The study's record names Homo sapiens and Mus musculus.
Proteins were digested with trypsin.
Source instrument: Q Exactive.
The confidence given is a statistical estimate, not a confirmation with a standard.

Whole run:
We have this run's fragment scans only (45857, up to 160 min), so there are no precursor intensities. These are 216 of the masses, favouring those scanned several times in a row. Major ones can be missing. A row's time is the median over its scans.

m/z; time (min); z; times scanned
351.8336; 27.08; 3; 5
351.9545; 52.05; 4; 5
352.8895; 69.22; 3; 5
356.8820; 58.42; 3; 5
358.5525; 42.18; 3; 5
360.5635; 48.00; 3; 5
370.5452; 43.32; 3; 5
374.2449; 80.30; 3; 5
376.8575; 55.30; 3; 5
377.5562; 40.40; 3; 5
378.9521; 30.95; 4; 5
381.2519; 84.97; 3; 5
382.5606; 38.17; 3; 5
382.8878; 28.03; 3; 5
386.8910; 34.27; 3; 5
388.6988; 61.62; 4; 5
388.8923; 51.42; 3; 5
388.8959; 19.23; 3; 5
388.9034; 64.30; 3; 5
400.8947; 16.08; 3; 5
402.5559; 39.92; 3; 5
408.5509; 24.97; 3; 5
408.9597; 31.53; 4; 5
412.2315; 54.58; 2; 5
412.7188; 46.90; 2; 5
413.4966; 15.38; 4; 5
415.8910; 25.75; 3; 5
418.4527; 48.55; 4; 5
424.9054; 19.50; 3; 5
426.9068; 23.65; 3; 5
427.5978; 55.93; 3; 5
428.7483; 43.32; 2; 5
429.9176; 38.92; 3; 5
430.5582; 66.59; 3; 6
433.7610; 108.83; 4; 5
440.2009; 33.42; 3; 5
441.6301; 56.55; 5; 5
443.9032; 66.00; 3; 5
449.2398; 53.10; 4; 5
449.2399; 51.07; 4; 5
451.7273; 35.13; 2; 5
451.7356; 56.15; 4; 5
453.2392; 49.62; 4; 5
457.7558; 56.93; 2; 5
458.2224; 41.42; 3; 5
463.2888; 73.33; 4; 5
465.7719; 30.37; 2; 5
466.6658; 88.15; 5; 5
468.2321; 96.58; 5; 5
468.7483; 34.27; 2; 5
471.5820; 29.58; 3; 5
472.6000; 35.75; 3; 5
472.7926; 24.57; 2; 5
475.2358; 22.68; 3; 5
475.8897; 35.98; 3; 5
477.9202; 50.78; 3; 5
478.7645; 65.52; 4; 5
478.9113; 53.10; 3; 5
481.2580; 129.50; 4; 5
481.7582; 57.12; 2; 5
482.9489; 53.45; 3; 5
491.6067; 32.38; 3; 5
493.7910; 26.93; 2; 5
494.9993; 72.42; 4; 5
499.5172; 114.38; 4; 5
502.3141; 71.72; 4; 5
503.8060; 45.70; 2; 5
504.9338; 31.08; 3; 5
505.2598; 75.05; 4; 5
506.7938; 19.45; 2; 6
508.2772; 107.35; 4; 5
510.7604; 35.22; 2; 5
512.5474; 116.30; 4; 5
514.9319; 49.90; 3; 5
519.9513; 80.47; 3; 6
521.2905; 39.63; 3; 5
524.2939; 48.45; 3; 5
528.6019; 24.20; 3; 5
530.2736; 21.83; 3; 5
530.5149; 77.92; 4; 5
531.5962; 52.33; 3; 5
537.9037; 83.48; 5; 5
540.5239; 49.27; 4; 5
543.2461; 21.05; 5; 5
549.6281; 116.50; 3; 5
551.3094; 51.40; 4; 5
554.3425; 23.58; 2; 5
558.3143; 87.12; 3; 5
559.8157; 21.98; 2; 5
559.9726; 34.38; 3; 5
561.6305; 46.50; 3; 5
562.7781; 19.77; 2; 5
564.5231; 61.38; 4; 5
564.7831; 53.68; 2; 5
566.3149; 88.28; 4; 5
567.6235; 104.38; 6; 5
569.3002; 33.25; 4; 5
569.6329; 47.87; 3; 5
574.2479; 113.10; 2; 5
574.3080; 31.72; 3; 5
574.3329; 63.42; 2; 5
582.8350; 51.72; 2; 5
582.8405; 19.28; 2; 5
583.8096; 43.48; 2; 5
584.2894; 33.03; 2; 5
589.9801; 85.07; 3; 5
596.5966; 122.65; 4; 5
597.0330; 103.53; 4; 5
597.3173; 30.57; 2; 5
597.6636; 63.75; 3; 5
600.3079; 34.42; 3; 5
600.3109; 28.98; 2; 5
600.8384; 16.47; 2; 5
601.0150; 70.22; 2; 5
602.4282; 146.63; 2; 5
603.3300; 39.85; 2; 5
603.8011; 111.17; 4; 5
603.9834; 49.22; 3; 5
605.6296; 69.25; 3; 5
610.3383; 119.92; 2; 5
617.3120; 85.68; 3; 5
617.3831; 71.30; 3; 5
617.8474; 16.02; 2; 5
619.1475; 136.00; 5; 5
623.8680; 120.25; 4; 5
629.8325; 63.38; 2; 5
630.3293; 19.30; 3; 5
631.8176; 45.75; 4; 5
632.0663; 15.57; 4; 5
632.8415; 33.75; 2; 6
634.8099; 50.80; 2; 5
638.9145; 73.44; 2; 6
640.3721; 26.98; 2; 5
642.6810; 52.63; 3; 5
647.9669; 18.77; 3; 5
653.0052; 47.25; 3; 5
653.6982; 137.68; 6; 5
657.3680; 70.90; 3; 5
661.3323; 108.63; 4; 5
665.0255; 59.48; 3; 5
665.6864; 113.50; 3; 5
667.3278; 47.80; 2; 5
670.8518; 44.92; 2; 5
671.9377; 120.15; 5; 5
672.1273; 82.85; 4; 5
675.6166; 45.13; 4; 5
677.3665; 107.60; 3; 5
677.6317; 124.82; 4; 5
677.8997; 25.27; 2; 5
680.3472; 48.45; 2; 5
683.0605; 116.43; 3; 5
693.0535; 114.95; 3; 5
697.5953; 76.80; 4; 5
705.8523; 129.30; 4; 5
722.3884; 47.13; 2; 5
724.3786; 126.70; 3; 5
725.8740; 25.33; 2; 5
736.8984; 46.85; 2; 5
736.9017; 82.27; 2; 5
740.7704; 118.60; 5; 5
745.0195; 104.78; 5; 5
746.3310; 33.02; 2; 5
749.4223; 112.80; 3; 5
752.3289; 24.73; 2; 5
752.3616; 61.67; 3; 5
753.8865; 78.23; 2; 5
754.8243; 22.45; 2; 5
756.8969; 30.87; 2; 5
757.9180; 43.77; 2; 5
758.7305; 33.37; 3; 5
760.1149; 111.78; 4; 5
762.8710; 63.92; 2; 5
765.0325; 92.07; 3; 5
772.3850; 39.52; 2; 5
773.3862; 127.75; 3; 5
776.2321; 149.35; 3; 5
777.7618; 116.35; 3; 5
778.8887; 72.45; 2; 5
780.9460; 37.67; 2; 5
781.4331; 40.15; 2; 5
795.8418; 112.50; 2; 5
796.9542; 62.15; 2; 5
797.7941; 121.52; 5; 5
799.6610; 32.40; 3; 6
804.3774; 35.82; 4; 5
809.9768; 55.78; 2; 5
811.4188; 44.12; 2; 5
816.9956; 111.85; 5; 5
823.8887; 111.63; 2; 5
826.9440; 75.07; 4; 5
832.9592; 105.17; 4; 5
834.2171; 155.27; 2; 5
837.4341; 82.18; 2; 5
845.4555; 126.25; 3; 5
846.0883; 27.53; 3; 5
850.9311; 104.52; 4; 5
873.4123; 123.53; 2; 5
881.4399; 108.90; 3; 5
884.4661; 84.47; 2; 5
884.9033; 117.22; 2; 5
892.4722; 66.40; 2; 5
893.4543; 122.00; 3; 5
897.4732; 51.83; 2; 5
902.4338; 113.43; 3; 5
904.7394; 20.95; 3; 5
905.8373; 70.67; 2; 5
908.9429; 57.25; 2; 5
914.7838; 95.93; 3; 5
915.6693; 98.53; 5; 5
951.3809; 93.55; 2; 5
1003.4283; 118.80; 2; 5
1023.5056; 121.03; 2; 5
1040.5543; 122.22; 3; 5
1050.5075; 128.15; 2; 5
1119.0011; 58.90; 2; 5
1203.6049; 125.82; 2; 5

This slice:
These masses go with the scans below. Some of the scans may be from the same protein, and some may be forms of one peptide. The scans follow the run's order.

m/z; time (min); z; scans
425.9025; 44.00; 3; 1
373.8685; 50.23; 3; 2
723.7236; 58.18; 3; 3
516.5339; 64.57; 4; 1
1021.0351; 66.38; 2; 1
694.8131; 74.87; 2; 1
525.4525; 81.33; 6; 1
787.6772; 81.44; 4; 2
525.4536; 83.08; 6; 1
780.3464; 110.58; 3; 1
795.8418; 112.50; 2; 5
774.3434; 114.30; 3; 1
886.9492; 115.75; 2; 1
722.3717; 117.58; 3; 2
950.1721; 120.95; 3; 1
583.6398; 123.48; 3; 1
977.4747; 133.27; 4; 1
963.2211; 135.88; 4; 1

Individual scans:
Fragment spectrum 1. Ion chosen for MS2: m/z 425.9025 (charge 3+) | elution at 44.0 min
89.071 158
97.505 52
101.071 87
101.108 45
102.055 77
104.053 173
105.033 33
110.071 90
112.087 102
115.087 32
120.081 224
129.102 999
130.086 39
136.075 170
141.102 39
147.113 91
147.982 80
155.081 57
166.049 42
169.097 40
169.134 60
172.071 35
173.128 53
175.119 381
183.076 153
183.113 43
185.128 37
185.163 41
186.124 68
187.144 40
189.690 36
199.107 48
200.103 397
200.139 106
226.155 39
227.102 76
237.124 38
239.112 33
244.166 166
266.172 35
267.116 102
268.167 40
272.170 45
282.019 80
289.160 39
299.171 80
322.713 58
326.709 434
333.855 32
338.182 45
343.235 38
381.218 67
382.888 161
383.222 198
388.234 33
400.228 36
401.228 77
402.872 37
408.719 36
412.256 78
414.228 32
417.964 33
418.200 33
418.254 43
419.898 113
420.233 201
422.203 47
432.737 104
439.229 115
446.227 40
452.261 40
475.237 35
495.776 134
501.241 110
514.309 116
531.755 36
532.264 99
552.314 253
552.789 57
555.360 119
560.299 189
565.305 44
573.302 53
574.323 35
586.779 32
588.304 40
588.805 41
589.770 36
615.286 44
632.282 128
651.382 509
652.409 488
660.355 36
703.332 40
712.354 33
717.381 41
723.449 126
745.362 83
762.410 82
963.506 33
Interpreted peaks:
| m/z | ion |
|---|---|
| 101.071 | imm Q |
| 102.055 | a1 |
| 104.053 | imm M |
| 112.087 | imm R-NH3 |
| 175.119 | y1 |
| 266.172 | y4²⁺ |
| 322.713 | y5²⁺ |
| 382.888 | y9³⁺ |
| 383.222 | y9³⁺+i |
| 388.234 | y6²⁺ |
| 401.228 | y3-NH3 |
| 418.254 | y3 |
| 419.898 | p-H2O³⁺ |
| 452.261 | y7²⁺ |
| 495.776 | y8²⁺ |
| 501.241 | b4 |
| 514.309 | y4-NH3 |
| 632.282 | b5 |
| 745.362 | b6 |
Assignment: ERSQMLLSRR (prob. 98%)

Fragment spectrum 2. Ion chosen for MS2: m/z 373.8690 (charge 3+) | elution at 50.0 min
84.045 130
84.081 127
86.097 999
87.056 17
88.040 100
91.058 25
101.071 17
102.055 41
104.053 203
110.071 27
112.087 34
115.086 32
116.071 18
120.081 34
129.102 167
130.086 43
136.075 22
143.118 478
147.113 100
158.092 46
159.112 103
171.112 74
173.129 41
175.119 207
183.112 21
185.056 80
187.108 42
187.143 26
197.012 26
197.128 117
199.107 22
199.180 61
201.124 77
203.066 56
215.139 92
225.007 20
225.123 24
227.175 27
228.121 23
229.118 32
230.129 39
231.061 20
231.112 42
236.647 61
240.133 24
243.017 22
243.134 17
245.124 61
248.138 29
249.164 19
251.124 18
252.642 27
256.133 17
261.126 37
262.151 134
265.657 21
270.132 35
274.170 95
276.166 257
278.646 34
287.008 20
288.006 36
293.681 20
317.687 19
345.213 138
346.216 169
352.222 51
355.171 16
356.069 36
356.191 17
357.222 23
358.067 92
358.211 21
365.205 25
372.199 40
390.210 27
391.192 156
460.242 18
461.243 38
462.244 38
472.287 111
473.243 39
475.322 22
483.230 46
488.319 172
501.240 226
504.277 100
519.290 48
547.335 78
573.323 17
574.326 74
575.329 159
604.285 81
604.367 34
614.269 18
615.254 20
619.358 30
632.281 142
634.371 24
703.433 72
Compared with scan 1, the neutral mass is about 156.10 Da lighter. The peaks in common include scan 1's b4, b5 and y1. Shifted by that mass: scan 1's y3 to 262.151 (y2 here).
Interpreted peaks:
| m/z | ion |
|---|---|
| 84.045 | imm E-H2O |
| 86.097 | imm L/I |
| 101.071 | imm Q |
| 102.055 | a1 |
| 104.053 | imm M |
| 112.087 | imm R-NH3 |
| 158.092 | y1-NH3 |
| 175.119 | y1 |
| 245.124 | y2-NH3 |
| 251.124 | b4²⁺ |
| 262.151 | y2 |
| 355.171 | b3-H2O |
| 357.222 | y3-H2O |
| 358.211 | y3-NH3 |
| 365.205 | y6-H2O²⁺ |
| 372.199 | int(RSQ) |
| 473.243 | b8²⁺ |
| 483.230 | b4-H2O |
| 488.319 | y4 |
| 501.240 | b4 |
| 604.285 | a5 |
| 614.269 | b5-H2O |
| 615.254 | b5-NH3 |
| 619.358 | y5 |
| 632.281 | b5 |
Assignment: ERSQMLLSR (prob. 98%)

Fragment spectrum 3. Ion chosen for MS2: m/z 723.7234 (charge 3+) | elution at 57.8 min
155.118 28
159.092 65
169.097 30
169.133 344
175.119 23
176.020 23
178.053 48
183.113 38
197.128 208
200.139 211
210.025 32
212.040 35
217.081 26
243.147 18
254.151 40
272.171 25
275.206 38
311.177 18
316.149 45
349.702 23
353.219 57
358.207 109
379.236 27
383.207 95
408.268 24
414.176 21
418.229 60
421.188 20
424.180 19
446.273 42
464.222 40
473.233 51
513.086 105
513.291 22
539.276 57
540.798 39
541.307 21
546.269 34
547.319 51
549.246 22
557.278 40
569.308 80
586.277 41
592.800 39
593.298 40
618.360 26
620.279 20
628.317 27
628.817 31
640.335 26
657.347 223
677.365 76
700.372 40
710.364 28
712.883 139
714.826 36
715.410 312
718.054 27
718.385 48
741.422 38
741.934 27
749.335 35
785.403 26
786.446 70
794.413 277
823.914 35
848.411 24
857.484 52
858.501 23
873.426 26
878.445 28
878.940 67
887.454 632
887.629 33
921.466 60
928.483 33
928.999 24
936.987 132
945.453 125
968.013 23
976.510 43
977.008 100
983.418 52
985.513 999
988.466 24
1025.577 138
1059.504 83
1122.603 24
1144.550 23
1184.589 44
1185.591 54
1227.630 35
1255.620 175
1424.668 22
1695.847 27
Interpreted peaks:
| m/z | ion |
|---|---|
| 159.092 | imm W |
| 169.097 | int(PA) |
| 169.133 | int(PV-CO) |
| 183.113 | b2-NH3 |
| 197.128 | int(PV) |
| 200.139 | b2 |
| 243.147 | int(NK) |
| 275.206 | y2 |
| 358.207 | y7²⁺ |
| 379.236 | b4-NH3 |
| 383.207 | int(PVW) |
| 421.188 | int(WYA) |
| 446.273 | y4 |
| 513.291 | y11²⁺ |
| 546.269 | int(PVWY) |
| 547.319 | y5 |
| 618.360 | y6 |
| 640.335 | y13-NH3²⁺ |
| 657.347 | y19³⁺ |
| 677.365 | y14²⁺ |
| 712.883 | y15²⁺ |
| 715.410 | y7 |
| 718.054 | p-NH3³⁺ |
| 718.385 | p-NH3³⁺+i |
| 785.403 | y16-H2O²⁺ |
| 786.446 | y8 |
| 794.413 | y16²⁺ |
| 857.484 | y9 |
| 878.445 | y17-H2O²⁺ |
| 878.940 | y17-NH3²⁺ |
| 887.454 | y17²⁺ |
| 928.483 | y18-NH3²⁺ |
| 936.987 | y18²⁺ |
| 976.510 | y19-H2O²⁺ |
| 977.008 | y19-NH3²⁺ |
| 985.513 | y19²⁺ |
| 1025.577 | y11 |
Assignment: AKPVWYAGRDPAAAPATGNKK (prob. 99%)

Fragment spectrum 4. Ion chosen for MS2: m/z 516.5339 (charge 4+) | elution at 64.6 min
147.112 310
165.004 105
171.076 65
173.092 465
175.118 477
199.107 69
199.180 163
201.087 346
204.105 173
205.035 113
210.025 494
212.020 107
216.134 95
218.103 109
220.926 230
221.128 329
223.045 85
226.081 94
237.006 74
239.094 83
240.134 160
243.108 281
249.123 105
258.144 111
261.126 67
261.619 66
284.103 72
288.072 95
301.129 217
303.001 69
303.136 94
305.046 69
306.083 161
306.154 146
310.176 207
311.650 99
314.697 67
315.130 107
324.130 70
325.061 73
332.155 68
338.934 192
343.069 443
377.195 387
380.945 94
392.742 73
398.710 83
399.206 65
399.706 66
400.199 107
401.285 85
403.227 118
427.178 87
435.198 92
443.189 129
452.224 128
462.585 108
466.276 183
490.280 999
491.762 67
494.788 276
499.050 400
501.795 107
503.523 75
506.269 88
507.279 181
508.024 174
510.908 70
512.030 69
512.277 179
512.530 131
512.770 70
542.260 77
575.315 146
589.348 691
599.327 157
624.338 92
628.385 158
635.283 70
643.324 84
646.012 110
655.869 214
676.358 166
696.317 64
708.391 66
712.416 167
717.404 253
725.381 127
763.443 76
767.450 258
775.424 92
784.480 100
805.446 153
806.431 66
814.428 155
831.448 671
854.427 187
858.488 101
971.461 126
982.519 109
Interpreted peaks:
| m/z | ion |
|---|---|
| 147.112 | y1 |
| 216.134 | a2 |
| 218.103 | b4-NH3²⁺ |
| 261.126 | b5-H2O²⁺ |
| 261.619 | b5-NH3²⁺ |
| 310.176 | y2 |
| 311.650 | b6-H2O²⁺ |
| 377.195 | b7²⁺ |
| 435.198 | b4-NH3 |
| 452.224 | b4 |
| 491.762 | y8²⁺ |
| 512.030 | p-H2O⁴⁺ |
| 512.277 | p-NH3⁴⁺ |
| 512.530 | p-NH3⁴⁺+i |
| 599.327 | y10²⁺ |
| 624.338 | y5 |
| 655.869 | y11²⁺ |
| 712.416 | y12²⁺ |
| 725.381 | y6 |
| 854.427 | y7 |
| 982.519 | y8 |
Assignment: KDAHSTLLSKKETSNLYK (prob. 99%)

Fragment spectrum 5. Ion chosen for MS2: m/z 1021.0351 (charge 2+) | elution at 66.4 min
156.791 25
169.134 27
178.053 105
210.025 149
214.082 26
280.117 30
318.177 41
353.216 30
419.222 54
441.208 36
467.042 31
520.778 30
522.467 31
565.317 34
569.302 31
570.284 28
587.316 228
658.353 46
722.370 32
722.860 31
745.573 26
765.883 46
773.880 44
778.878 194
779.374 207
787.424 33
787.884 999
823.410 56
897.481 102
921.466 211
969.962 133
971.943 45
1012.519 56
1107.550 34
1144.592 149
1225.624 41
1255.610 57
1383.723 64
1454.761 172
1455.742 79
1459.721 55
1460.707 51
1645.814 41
Against scan 3, this peptide measures about 128.09 Da lighter. Moved by the same mass: that scan's y4 to 318.177 (y3 here), y5 to 419.222 (y4 here), y7 to 587.316 (y6 here), y8 to 658.353 (y7 here), y11 to 897.481 (y10 here).
Interpreted peaks:
| m/z | ion |
|---|---|
| 318.177 | y3 |
| 419.222 | y4 |
| 441.208 | int(PATGN) |
| 565.317 | b5-NH3 |
| 569.302 | y6-H2O |
| 570.284 | y6-NH3 |
| 587.316 | y6 |
| 658.353 | y7 |
| 823.410 | y16²⁺ |
| 897.481 | y10 |
| 921.466 | y18²⁺ |
| 1012.519 | y11 |
| 1144.592 | b10 |
| 1225.624 | y13 |
| 1383.723 | b13 |
| 1454.761 | b14 |
| 1459.721 | y15 |
| 1645.814 | y16 |
Assignment: AKPVWYAGRDPAAAPATGNK (prob. 99%)

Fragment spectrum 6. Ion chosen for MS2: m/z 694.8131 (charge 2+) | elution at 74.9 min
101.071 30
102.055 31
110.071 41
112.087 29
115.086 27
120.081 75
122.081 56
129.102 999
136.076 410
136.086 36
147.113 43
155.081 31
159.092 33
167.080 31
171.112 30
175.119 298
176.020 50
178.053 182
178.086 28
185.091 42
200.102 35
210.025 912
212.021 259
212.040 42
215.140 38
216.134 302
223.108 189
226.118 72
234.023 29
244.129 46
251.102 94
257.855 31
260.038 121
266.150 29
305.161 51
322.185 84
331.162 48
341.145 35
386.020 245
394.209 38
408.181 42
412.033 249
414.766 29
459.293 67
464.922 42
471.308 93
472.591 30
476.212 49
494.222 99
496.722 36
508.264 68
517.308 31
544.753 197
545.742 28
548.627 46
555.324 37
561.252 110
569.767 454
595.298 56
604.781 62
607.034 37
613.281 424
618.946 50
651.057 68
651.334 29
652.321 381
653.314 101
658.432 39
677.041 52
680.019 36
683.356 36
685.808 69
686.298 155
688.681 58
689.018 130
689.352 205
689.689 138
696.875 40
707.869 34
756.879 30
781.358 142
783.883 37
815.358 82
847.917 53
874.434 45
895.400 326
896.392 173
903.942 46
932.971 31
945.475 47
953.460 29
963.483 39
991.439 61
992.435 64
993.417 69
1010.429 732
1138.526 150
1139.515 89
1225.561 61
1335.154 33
Interpreted peaks:
| m/z | ion |
|---|---|
| 102.055 | imm E |
| 112.087 | imm R-NH3 |
| 120.081 | imm F |
| 136.076 | imm Y |
| 159.092 | imm W |
| 175.119 | y1 |
| 216.134 | int(SK) |
| 223.108 | a2 |
| 244.129 | int(KD) |
| 251.102 | b2 |
| 305.161 | y2-NH3 |
| 322.185 | y2 |
| 331.162 | int(SKD) |
| 476.212 | b4-H2O |
| 494.222 | b4 |
| 508.264 | y3 |
| 561.252 | y9-NH3²⁺ |
| 569.767 | y9²⁺ |
| 595.298 | y4 |
| 613.281 | y10²⁺ |
| 652.321 | y5 |
| 685.808 | p-H2O²⁺ |
| 686.298 | p-NH3²⁺ |
| 781.358 | y6 |
| 895.400 | y7 |
| 993.417 | y8-NH3 |
| 1010.429 | y8 |
| 1138.526 | y9 |
| 1225.561 | y10 |
Assignment: YSKDNEGSWFR (prob. 99%)

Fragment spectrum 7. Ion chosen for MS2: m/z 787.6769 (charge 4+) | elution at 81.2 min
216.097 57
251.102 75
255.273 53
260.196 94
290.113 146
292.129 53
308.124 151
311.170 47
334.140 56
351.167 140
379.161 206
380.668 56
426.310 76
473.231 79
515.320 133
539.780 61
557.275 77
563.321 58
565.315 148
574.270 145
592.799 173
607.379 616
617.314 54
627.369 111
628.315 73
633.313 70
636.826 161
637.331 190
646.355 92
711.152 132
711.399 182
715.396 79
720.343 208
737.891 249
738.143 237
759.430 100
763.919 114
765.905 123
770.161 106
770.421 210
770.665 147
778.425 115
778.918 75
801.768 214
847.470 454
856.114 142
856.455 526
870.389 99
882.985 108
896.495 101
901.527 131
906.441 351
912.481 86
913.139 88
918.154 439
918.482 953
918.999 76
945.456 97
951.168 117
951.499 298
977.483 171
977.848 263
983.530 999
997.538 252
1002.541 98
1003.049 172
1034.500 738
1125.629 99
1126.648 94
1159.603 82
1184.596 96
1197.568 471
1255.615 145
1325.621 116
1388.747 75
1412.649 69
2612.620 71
Compared with scan 3, the neutral mass is about 978.53 Da heavier. Moved by the same mass, divided by the ion's charge: that scan's y7²⁺ to 847.470 (y15²⁺ here), y11²⁺ to 1002.541 (y19²⁺ here), y19³⁺ to 983.530 (y27³⁺ here).
Interpreted peaks:
| m/z | ion |
|---|---|
| 292.129 | int(YAG) |
| 311.170 | int(PAAA) |
| 563.321 | y9²⁺ |
| 565.315 | y15³⁺ |
| 627.369 | y10²⁺ |
| 646.355 | y5 |
| 737.891 | y27⁴⁺ |
| 738.143 | y27⁴⁺+i |
| 759.430 | y6 |
| 801.768 | y23³⁺ |
| 847.470 | y15²⁺ |
| 856.114 | y24³⁺ |
| 882.985 | y16²⁺ |
| 896.495 | y7 |
| 918.154 | y25³⁺ |
| 918.482 | y25³⁺+i |
| 951.168 | y26³⁺ |
| 951.499 | y26³⁺+i |
| 983.530 | y27³⁺ |
| 997.538 | y8 |
| 1002.541 | y19²⁺ |
| 1003.049 | y19²⁺+i |
| 1125.629 | y9 |
Assignment: AKPVWYAGRDPAAAPATGNKKTHLTELQR (prob. 99%)
Likely also present: YSGAYGASVSDEELK (2+, m/z 788.36): b2 251.102, y2 260.196, b3 308.124, b4 379.161, y6 720.343, y8 906.441, y9 977.483, y10 1034.500, y11 1197.568, y13 1325.621, y14 1412.649

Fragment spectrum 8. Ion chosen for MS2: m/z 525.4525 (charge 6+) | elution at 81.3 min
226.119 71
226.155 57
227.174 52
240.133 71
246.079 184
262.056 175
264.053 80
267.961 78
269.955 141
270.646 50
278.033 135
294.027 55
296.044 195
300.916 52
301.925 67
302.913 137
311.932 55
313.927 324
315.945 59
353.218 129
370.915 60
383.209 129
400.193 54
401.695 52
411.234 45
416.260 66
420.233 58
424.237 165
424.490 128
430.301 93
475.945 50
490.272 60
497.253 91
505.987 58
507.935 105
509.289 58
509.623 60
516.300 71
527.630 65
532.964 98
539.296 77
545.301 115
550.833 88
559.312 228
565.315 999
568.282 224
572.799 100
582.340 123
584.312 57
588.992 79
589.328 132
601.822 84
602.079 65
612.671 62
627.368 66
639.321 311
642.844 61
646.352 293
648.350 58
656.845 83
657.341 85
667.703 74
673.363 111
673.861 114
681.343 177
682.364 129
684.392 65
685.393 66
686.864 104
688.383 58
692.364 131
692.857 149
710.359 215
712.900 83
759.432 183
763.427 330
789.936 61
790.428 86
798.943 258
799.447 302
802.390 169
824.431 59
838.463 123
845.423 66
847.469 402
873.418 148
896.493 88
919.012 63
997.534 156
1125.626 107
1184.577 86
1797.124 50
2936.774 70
The same neutral mass as scan 7, in a different charge state and at about the same time. Recurring here: scan 7's y5, y6, y7, y8, y9, y10²⁺, y15²⁺ and y15³⁺.
Interpreted peaks:
| m/z | ion |
|---|---|
| 240.133 | int(PAA) |
| 383.209 | int(PVW) |
| 400.193 | int(AGRD) |
| 416.260 | y3 |
| 490.272 | y8-H2O²⁺ |
| 509.289 | y13³⁺ |
| 509.623 | y13³⁺+i |
| 532.964 | y14³⁺ |
| 545.301 | y4 |
| 565.315 | y15³⁺ |
| 572.799 | b10²⁺ |
| 582.340 | b5 |
| 588.992 | y16³⁺ |
| 589.328 | y16³⁺+i |
| 612.671 | y17³⁺ |
| 627.368 | y10²⁺ |
| 646.352 | y5 |
| 656.845 | b12²⁺ |
| 657.341 | b12²⁺+i |
| 684.392 | y11²⁺ |
| 692.364 | b13²⁺ |
| 712.900 | y12²⁺ |
| 759.432 | y6 |
| 763.427 | y13²⁺ |
| 789.936 | y14-H2O²⁺ |
| 790.428 | y14-NH3²⁺ |
| 798.943 | y14²⁺ |
| 799.447 | y14²⁺+i |
| 838.463 | y15-H2O²⁺ |
| 847.469 | y15²⁺ |
| 896.493 | y7 |
| 997.534 | y8 |
| 1125.626 | y9 |
Assignment: AKPVWYAGRDPAAAPATGNKKTHLTELQR (prob. 99%)

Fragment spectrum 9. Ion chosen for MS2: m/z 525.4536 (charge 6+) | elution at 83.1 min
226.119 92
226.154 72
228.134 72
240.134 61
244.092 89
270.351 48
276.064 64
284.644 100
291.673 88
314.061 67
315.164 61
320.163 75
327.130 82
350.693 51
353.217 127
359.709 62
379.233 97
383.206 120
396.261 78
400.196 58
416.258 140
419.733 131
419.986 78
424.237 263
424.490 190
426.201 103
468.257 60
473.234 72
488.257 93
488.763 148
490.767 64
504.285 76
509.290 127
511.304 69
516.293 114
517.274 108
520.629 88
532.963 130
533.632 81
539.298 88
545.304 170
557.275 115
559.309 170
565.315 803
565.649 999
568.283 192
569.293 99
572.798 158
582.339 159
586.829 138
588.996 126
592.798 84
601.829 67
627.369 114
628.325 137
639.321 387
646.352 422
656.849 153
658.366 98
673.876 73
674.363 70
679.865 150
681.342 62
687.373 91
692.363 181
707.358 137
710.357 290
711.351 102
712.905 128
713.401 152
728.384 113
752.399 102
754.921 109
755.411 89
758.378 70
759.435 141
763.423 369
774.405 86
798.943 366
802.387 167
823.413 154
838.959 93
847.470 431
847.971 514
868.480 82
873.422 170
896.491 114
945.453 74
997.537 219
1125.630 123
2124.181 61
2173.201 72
The same neutral mass as scan 7, at another charge, but 2 min later. Recurring here: that scan's y5, y6, y7, y8, y9, y10²⁺, y15²⁺ and y15³⁺.
Interpreted peaks:
| m/z | ion |
|---|---|
| 240.134 | int(PAA) |
| 291.673 | b5²⁺ |
| 315.164 | y5-NH3²⁺ |
| 379.233 | b4-NH3 |
| 383.206 | int(PVW) |
| 396.261 | b4 |
| 400.196 | int(AGRD) |
| 416.258 | y3 |
| 490.767 | y8-NH3²⁺ |
| 509.290 | y13³⁺ |
| 511.304 | int(KPVW) |
| 532.963 | y14³⁺ |
| 545.304 | y4 |
| 565.315 | y15³⁺ |
| 565.649 | y15³⁺+i |
| 572.798 | b10²⁺ |
| 582.339 | b5 |
| 588.996 | y16³⁺ |
| 627.369 | y10²⁺ |
| 646.352 | y5 |
| 656.849 | b12²⁺ |
| 692.363 | b13²⁺ |
| 712.905 | y12²⁺ |
| 713.401 | y12²⁺+i |
| 728.384 | b6-NH3 |
| 754.921 | y13-NH3²⁺ |
| 759.435 | y6 |
| 763.423 | y13²⁺ |
| 798.943 | y14²⁺ |
| 838.959 | y15-NH3²⁺ |
| 847.470 | y15²⁺ |
| 847.971 | y15²⁺+i |
| 896.491 | y7 |
| 997.537 | y8 |
| 1125.630 | y9 |
Assignment: AKPVWYAGRDPAAAPATGNKKTHLTELQR (prob. 99%)

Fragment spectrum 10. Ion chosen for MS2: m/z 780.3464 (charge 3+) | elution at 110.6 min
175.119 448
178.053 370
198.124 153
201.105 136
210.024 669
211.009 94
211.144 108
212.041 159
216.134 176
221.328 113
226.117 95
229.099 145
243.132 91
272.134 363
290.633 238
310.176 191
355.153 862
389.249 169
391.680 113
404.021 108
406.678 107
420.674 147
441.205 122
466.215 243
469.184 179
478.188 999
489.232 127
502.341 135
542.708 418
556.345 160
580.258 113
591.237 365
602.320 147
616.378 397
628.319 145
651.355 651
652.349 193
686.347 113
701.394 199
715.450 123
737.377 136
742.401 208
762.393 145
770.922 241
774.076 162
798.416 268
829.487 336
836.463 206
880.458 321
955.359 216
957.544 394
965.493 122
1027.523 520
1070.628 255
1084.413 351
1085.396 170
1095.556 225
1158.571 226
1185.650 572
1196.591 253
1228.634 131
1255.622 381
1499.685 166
Interpreted peaks:
| m/z | ion |
|---|---|
| 198.124 | int(QP-CO) |
| 201.105 | int(PM-CO) |
| 211.144 | int(PL) |
| 226.117 | int(QP) |
| 229.099 | int(PM) |
| 272.134 | b2 |
| 290.633 | b5²⁺ |
| 310.176 | y2 |
| 355.153 | b6²⁺ |
| 420.674 | b7²⁺ |
| 466.215 | b4 |
| 469.184 | b8-H2O²⁺ |
| 478.188 | b8²⁺ |
| 542.708 | b9²⁺ |
| 580.258 | b5 |
| 591.237 | b10²⁺ |
| 628.319 | y10²⁺ |
| 651.355 | y5 |
| 762.393 | y6-NH3 |
| 880.458 | y7 |
| 955.359 | b8 |
| 1027.523 | y8 |
| 1084.413 | b9 |
| 1158.571 | y9 |
| 1255.622 | y10 |
| 1499.685 | y12 |
Assignment: RN[Deamidated]GHNEMDEPMFTQPLMYK (prob. 95%)

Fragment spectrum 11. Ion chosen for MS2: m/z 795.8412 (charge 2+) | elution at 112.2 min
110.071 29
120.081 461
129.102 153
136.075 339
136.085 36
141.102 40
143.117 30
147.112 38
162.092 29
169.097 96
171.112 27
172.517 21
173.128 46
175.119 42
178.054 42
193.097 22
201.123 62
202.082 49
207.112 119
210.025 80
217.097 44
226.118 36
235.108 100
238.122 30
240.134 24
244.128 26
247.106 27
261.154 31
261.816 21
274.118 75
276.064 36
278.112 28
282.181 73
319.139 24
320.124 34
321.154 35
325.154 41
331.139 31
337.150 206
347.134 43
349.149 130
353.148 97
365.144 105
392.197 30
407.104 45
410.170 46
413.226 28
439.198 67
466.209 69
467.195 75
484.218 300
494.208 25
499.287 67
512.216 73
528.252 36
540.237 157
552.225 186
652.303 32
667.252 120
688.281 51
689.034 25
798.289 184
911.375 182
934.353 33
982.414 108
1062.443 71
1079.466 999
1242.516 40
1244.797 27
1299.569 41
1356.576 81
Interpreted peaks:
| m/z | ion |
|---|---|
| 120.081 | imm F |
| 129.102 | y1-H2O |
| 136.075 | imm Y |
| 141.102 | int(PA-CO) |
| 147.112 | y1 |
| 169.097 | int(PA) |
| 202.082 | int(SGG) |
| 207.112 | a2 |
| 217.097 | b2-H2O |
| 235.108 | b2 |
| 244.128 | y2-NH3 |
| 261.154 | y2 |
| 274.118 | b3-H2O |
| 276.064 | int(DC[Carbamidomethyl]) |
| 278.112 | int(GGY) |
| 282.181 | int(PAL) |
| 321.154 | a4 |
| 331.139 | b4-H2O |
| 349.149 | b4 |
| 365.144 | int(SGGY) |
| 392.197 | y3 |
| 407.104 | int(MDC[Carbamidomethyl]) |
| 484.218 | a5 |
| 494.208 | b5-H2O |
| 512.216 | b5 |
| 540.237 | y9²⁺ |
| 552.225 | y4 |
| 667.252 | y5 |
| 688.281 | int(PALMDC[Carbamidomethyl]) |
| 798.289 | y6 |
| 911.375 | y7 |
| 982.414 | y8 |
| 1062.443 | y9-NH3 |
| 1079.466 | y9 |
| 1242.516 | y10 |
| 1356.576 | y12 |
Assignment: FSGGYPALMDC[Carbamidomethyl]MNK (prob. 99%)

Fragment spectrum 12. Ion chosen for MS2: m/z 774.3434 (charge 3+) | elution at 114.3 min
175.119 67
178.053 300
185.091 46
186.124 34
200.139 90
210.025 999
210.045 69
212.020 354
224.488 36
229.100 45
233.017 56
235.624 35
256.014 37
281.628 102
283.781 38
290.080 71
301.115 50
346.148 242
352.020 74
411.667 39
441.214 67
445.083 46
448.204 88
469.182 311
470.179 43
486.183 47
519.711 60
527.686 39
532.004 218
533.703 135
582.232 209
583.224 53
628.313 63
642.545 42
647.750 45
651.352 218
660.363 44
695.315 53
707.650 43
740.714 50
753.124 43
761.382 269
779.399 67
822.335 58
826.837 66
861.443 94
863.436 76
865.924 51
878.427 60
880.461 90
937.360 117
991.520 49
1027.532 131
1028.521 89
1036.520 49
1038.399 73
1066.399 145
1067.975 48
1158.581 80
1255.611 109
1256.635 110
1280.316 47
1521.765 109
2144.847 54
Compared with scan 10, this peptide measures about 18.01 Da lighter. Shared peaks include that scan's y5, y7, y8, y9, y10 and y10²⁺. Shifted by that mass, divided by the ion's charge: scan 10's b4 to 448.204, b5²⁺ to 281.628, b6²⁺ to 346.148, b7²⁺ to 411.667, b8 to 937.360.
Interpreted peaks:
| m/z | ion |
|---|---|
| 281.628 | b5²⁺ |
| 346.148 | b6²⁺ |
| 411.667 | b7²⁺ |
| 441.214 | y3 |
| 448.204 | b4 |
| 469.182 | b8²⁺ |
| 533.703 | b9²⁺ |
| 582.232 | b10²⁺ |
| 628.313 | y10²⁺ |
| 647.750 | b11²⁺ |
| 651.352 | y5 |
| 779.399 | y6 |
| 822.335 | b7 |
| 826.837 | b14-H2O²⁺ |
| 863.436 | y7-NH3 |
| 880.461 | y7 |
| 937.360 | b8 |
| 1027.532 | y8 |
| 1038.399 | a9 |
| 1066.399 | b9 |
| 1158.581 | y9 |
| 1255.611 | y10 |
Assignment: RN[Ammonia-loss]GHNEMDEPMFTQPLMYK (prob. 60%); else RNGHN[Ammonia-loss]EMDEPMFTQPLMYK (prob. 10%)
Same sequence; the site is what is uncertain.

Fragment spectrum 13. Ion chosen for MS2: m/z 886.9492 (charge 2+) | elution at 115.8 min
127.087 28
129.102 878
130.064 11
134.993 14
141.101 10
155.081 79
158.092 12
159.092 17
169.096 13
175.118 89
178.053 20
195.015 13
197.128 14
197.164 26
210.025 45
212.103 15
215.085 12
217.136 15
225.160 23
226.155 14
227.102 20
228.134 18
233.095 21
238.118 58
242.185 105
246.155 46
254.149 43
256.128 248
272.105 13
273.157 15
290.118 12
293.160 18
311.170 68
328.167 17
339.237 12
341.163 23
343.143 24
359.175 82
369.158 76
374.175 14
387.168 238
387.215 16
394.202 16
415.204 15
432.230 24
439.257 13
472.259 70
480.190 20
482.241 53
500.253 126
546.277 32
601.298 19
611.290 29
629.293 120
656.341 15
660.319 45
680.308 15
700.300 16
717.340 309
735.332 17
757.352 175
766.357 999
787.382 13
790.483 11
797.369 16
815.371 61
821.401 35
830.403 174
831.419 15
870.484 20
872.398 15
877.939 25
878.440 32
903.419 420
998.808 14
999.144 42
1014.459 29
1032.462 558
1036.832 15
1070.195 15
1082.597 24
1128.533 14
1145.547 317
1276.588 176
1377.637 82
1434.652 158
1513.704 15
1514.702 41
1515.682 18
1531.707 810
Interpreted peaks:
| m/z | ion |
|---|---|
| 127.087 | int(PG-CO) |
| 155.081 | int(PG) |
| 158.092 | y1-NH3 |
| 159.092 | imm W |
| 175.118 | y1 |
| 215.085 | int(TM-H2O) |
| 225.160 | b2-NH3 |
| 226.155 | int(KP) |
| 233.095 | int(TM) |
| 238.118 | int(PGT-H2O) |
| 242.185 | b2 |
| 246.155 | y2 |
| 256.128 | int(PGT) |
| 272.105 | int(GTM-H2O) |
| 290.118 | int(GTM) |
| 339.237 | b3 |
| 374.175 | int(MIE) |
| 387.168 | int(PGTM) |
| 415.204 | y3-NH3 |
| 432.230 | y3 |
| 500.253 | int(PGTMI) |
| 546.277 | y4 |
| 629.293 | int(PGTMIE) |
| 660.319 | y5 |
| 680.308 | y11-H2O²⁺ |
| 717.340 | y6 |
| 757.352 | y13-H2O²⁺ |
| 766.357 | y13²⁺ |
| 821.401 | y14-H2O²⁺ |
| 830.403 | y14²⁺ |
| 877.939 | p-H2O²⁺ |
| 878.440 | p-NH3²⁺ |
| 903.419 | y7 |
| 1014.459 | y8-H2O |
| 1032.462 | y8 |
| 1145.547 | y9 |
| 1276.588 | y10 |
| 1377.637 | y11 |
| 1434.652 | y12 |
| 1513.704 | y13-H2O |
| 1531.707 | y13 |
Assignment: LKPGTMIEWGNNWAR (prob. 99%)

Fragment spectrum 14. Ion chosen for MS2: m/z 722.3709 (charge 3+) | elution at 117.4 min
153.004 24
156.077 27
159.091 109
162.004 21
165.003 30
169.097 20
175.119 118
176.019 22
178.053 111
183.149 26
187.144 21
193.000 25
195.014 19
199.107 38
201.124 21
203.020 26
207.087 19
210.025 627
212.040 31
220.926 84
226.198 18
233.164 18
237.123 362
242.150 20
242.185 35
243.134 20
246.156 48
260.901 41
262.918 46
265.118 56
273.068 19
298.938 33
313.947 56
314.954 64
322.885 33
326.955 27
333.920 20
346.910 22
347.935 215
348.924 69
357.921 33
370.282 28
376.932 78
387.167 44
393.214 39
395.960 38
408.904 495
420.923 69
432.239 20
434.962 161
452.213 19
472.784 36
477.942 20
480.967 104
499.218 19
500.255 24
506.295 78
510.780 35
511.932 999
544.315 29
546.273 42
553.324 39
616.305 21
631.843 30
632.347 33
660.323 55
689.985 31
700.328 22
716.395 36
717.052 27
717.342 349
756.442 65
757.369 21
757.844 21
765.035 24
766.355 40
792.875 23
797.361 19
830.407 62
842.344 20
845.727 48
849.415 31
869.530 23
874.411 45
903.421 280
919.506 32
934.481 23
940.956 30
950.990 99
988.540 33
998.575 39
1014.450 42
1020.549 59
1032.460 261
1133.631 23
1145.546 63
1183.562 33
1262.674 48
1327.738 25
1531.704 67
Against scan 13, the neutral mass is about 392.21 Da heavier. Recurring here: scan 13's y5, y6, y7, y8, y9, y13, y13²⁺ and y14²⁺.
Interpreted peaks:
| m/z | ion |
|---|---|
| 159.091 | imm W |
| 175.119 | y1 |
| 237.123 | a2 |
| 246.156 | y2 |
| 265.118 | b2 |
| 370.282 | int(KLK) |
| 387.167 | int(PGTM) |
| 393.214 | b3 |
| 432.239 | y3 |
| 452.213 | y7²⁺ |
| 500.255 | int(PGTMI) |
| 506.295 | b4 |
| 510.780 | b9²⁺ |
| 546.273 | y4 |
| 631.843 | b11²⁺ |
| 632.347 | b11²⁺+i |
| 660.323 | y5 |
| 717.342 | y6 |
| 757.844 | y13-NH3²⁺ |
| 766.355 | y13²⁺ |
| 830.407 | y14²⁺ |
| 903.421 | y7 |
| 950.990 | y16²⁺ |
| 1014.450 | y8-H2O |
| 1020.549 | b9 |
| 1032.460 | y8 |
| 1133.631 | b10 |
| 1145.546 | y9 |
| 1262.674 | b11 |
| 1531.704 | y13 |
Assignment: TYKLKPGTMIEWGNNWAR (prob. 99%)

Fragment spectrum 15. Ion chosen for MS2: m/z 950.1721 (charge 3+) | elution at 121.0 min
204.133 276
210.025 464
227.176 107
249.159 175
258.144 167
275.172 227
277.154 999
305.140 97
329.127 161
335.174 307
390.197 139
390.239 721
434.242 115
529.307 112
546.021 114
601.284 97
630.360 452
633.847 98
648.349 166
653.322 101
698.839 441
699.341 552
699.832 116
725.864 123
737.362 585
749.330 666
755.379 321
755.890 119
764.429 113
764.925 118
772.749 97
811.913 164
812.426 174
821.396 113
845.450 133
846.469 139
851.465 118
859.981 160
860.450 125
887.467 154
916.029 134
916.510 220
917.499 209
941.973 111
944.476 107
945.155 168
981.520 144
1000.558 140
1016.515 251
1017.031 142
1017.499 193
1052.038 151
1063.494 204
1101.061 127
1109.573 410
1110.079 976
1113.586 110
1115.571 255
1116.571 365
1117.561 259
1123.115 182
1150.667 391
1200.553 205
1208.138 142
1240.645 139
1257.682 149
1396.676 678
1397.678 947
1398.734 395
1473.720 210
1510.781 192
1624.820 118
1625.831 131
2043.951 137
Interpreted peaks:
| m/z | ion |
|---|---|
| 204.133 | y2 |
| 335.174 | y3 |
| 434.242 | y4 |
| 630.360 | y6 |
| 633.847 | b12-NH3²⁺ |
| 725.864 | y14²⁺ |
| 851.465 | b16-H2O²⁺ |
| 860.450 | b16²⁺ |
| 887.467 | y9 |
| 944.476 | p-NH3³⁺ |
| 981.520 | b18²⁺ |
| 1000.558 | b9 |
| 1016.515 | y10 |
| 1017.031 | b19²⁺ |
| 1101.061 | b21-H2O²⁺ |
| 1110.079 | b21²⁺ |
| 1123.115 | y22-H2O²⁺ |
| 1208.138 | b23²⁺ |
| 1257.682 | b24²⁺ |
| 1398.734 | b13 |
Assignment: VTDRNITLSLVAN[Deamidated]PSHLEAADPVVMGK (prob. 60%); else VTDRN[Deamidated]ITLSLVANPSHLEAADPVVMGK (prob. 20%)
Same sequence; the site is what is uncertain.

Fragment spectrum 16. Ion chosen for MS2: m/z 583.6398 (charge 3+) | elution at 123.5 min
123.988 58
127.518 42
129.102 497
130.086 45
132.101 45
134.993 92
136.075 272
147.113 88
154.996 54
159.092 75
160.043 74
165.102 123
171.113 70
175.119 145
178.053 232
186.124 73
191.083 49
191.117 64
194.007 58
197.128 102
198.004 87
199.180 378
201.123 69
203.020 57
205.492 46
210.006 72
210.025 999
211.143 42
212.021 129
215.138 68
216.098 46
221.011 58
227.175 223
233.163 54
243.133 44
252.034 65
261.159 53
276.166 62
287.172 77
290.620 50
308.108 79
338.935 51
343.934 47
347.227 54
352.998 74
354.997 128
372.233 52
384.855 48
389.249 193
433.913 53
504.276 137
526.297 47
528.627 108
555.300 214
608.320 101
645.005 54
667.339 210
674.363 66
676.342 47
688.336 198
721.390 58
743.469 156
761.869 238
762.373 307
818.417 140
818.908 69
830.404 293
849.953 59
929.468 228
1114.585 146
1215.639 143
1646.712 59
Interpreted peaks:
| m/z | ion |
|---|---|
| 136.075 | imm Y |
| 175.119 | y1 |
| 186.124 | y3-H2O²⁺ |
| 199.180 | a2 |
| 227.175 | b2 |
| 276.166 | y2 |
| 287.172 | int(TGK) |
| 389.249 | y3 |
| 504.276 | y4 |
| 608.320 | y10²⁺ |
| 667.339 | y5 |
| 688.336 | y11²⁺ |
| 761.869 | y12²⁺ |
| 762.373 | y12²⁺+i |
| 818.417 | y13²⁺ |
| 830.404 | y6 |
| 929.468 | y7 |
| 1114.585 | y9 |
| 1215.639 | y10 |
Assignment: LLFC[Carbamidomethyl]TGKVYYDLTR (prob. 99%)

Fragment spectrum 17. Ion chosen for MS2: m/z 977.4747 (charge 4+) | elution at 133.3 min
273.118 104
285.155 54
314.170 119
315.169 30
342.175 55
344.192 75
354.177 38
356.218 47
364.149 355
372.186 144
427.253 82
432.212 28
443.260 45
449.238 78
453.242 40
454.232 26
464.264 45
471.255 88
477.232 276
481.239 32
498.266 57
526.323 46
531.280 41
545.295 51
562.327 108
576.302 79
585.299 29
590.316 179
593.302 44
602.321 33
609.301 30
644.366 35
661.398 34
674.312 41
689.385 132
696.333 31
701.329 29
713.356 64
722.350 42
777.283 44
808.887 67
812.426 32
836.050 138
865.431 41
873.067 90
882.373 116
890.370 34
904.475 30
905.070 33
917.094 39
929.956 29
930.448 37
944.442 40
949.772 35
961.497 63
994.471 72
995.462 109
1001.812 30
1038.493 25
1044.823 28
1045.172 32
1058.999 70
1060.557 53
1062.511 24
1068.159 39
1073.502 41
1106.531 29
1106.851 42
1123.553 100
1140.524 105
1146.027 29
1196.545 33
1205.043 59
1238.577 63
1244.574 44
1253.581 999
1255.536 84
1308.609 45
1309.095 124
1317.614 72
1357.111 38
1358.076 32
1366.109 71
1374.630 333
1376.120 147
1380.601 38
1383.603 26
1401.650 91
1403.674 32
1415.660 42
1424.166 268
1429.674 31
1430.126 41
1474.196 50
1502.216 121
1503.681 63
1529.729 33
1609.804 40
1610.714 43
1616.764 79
Interpreted peaks:
| m/z | ion |
|---|---|
| 273.118 | int(SQG) |
| 285.155 | int(QGV) |
| 314.170 | int(AEL) |
| 342.175 | int(VNQ) |
| 356.218 | int(ELL) |
| 364.149 | b3 |
| 372.186 | int(VSQG) |
| 427.253 | int(AELL) |
| 449.238 | a4 |
| 464.264 | y4 |
| 477.232 | b4 |
| 590.316 | b5 |
| 593.302 | y5 |
| 689.385 | b6 |
| 701.329 | y11²⁺ |
| 722.350 | y6 |
| 808.887 | y13²⁺ |
| 836.050 | y20³⁺ |
| 865.431 | y14²⁺ |
| 882.373 | y7 |
| 904.475 | b8 |
| 929.956 | y15²⁺ |
| 949.772 | y23³⁺ |
| 961.497 | b9 |
| 994.471 | y16²⁺ |
| 995.462 | y8 |
| 1001.812 | y25³⁺ |
| 1058.999 | y17²⁺ |
| 1060.557 | b10 |
| 1062.511 | b27³⁺ |
| 1073.502 | y27³⁺ |
| 1106.531 | y28³⁺ |
| 1123.553 | y9 |
| 1140.524 | y18²⁺ |
| 1196.545 | y19-NH3²⁺ |
| 1205.043 | y19²⁺ |
| 1238.577 | y10 |
| 1244.574 | y20-H2O²⁺ |
| 1253.581 | y20²⁺ |
| 1308.609 | y21-H2O²⁺ |
| 1309.095 | y21-NH3²⁺ |
| 1317.614 | y21²⁺ |
| 1366.109 | y22-NH3²⁺ |
| 1374.630 | y22²⁺ |
| 1401.650 | y11 |
| 1415.660 | y23-NH3²⁺ |
| 1424.166 | y23²⁺ |
| 1502.216 | y25²⁺ |
| 1529.729 | y12 |
| 1609.804 | b15-H2O |
| 1616.764 | y13 |
Assignment: YAELLVSQGVVNQPEYEEEISKYDKIC[Carbamidomethyl]EEAFAR (prob. 99%)

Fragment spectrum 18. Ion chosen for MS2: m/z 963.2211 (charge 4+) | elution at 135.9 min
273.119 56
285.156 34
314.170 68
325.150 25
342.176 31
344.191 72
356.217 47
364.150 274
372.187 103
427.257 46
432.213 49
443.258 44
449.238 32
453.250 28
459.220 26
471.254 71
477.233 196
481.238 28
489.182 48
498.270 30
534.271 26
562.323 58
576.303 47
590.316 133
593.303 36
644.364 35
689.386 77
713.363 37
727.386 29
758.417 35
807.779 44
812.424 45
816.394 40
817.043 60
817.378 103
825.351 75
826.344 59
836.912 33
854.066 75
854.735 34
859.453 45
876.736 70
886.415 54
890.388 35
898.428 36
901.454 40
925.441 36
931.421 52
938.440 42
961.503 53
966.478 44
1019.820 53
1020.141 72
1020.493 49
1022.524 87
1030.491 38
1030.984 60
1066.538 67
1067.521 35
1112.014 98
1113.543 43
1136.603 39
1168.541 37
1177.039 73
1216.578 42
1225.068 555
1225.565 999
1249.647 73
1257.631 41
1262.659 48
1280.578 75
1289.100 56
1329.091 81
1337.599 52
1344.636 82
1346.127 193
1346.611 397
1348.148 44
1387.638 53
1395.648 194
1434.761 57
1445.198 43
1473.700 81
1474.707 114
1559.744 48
Against scan 17, this peptide measures about 57.01 Da lighter. The peaks in common include scan 17's b3, b4, b5, b6, b9 and y5. Moved by the same mass: scan 17's y7 to 825.351, y8 to 938.440, y9 to 1066.538, y11 to 1344.636, y13 to 1559.744.
Interpreted peaks:
| m/z | ion |
|---|---|
| 273.119 | int(SQG) |
| 285.156 | int(QGV) |
| 314.170 | int(AEL) |
| 342.176 | int(VNQ) |
| 356.217 | int(ELL) |
| 364.150 | b3 |
| 372.187 | int(VSQG) |
| 427.257 | int(AELL) |
| 449.238 | a4 |
| 459.220 | b4-H2O |
| 477.233 | b4 |
| 562.323 | a5 |
| 590.316 | b5 |
| 593.303 | y5 |
| 689.386 | b6 |
| 758.417 | b7-H2O |
| 817.043 | y20³⁺ |
| 817.378 | y20³⁺+i |
| 825.351 | y7 |
| 836.912 | y14²⁺ |
| 901.454 | y15²⁺ |
| 938.440 | y8 |
| 961.503 | b9 |
| 1030.491 | y17²⁺ |
| 1030.984 | y17²⁺+i |
| 1066.538 | y9 |
| 1112.014 | y18²⁺ |
| 1225.068 | y20²⁺ |
| 1225.565 | y20²⁺+i |
| 1280.578 | y21-NH3²⁺ |
| 1289.100 | y21²⁺ |
| 1337.599 | y22-NH3²⁺ |
| 1344.636 | y11 |
| 1346.127 | y22²⁺ |
| 1395.648 | y23²⁺ |
| 1445.198 | y24²⁺ |
| 1473.700 | y25²⁺ |
| 1559.744 | y13 |
Assignment: YAELLVSQGVVNQPEYEEEISKYDKICEEAFAR (prob. 99%)

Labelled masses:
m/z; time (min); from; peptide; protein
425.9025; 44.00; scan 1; ERSQMLLSRR; NIPSNAP1
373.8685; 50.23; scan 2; ERSQMLLSR; NIPSNAP1
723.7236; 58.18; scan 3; AKPVWYAGRDPAAAPATGNKK; OGDH
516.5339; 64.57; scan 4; KDAHSTLLSKKETSNLYK; NIPSNAP1
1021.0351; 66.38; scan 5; AKPVWYAGRDPAAAPATGNK; OGDH
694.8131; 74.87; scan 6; YSKDNEGSWFR; NIPSNAP1
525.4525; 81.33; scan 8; AKPVWYAGRDPAAAPATGNKKTHLTELQR; OGDH
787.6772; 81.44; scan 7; AKPVWYAGRDPAAAPATGNKKTHLTELQR; OGDH
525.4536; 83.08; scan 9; AKPVWYAGRDPAAAPATGNKKTHLTELQR; OGDH
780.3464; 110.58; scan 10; RN[Deamidated]GHNEMDEPMFTQPLMYK; OGDH
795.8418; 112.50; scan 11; FSGGYPALMDC[Carbamidomethyl]MNK; NIPSNAP1
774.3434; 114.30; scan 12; RN[Ammonia-loss]GHNEMDEPMFTQPLMYK (uncertain); OGDH, if the peptide is right
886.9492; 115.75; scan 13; LKPGTMIEWGNNWAR; NIPSNAP1
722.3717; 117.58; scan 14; TYKLKPGTMIEWGNNWAR; NIPSNAP1
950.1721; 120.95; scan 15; VTDRNITLSLVAN[Deamidated]PSHLEAADPVVMGK (site uncertain); OGDH
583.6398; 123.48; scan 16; LLFC[Carbamidomethyl]TGKVYYDLTR; OGDH
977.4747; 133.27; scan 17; YAELLVSQGVVNQPEYEEEISKYDKIC[Carbamidomethyl]EEAFAR; OGDH
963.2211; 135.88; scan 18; YAELLVSQGVVNQPEYEEEISKYDKICEEAFAR; OGDH

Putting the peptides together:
- Scans 1, 2, 4, 6, 11, 13 and 14: 7 peptides of Protein NipSnap homolog 1 (NIPSNAP1, Q9BPW8). These scans cover residues 35-45, 56-73, 128-141, 154-163 and 189-206 of its 284 residues.
- Scans 3, 5, 7, 8, 9, 10, 15, 16, 17 and 18: 7 peptides of 2-oxoglutarate dehydrogenase complex component E1 (OGDH, Q02218). These scans cover residues 361-387, 510-528, 540-572, 901-914 and 980-1008 of its 1023 residues. Scan 12 may belong here too.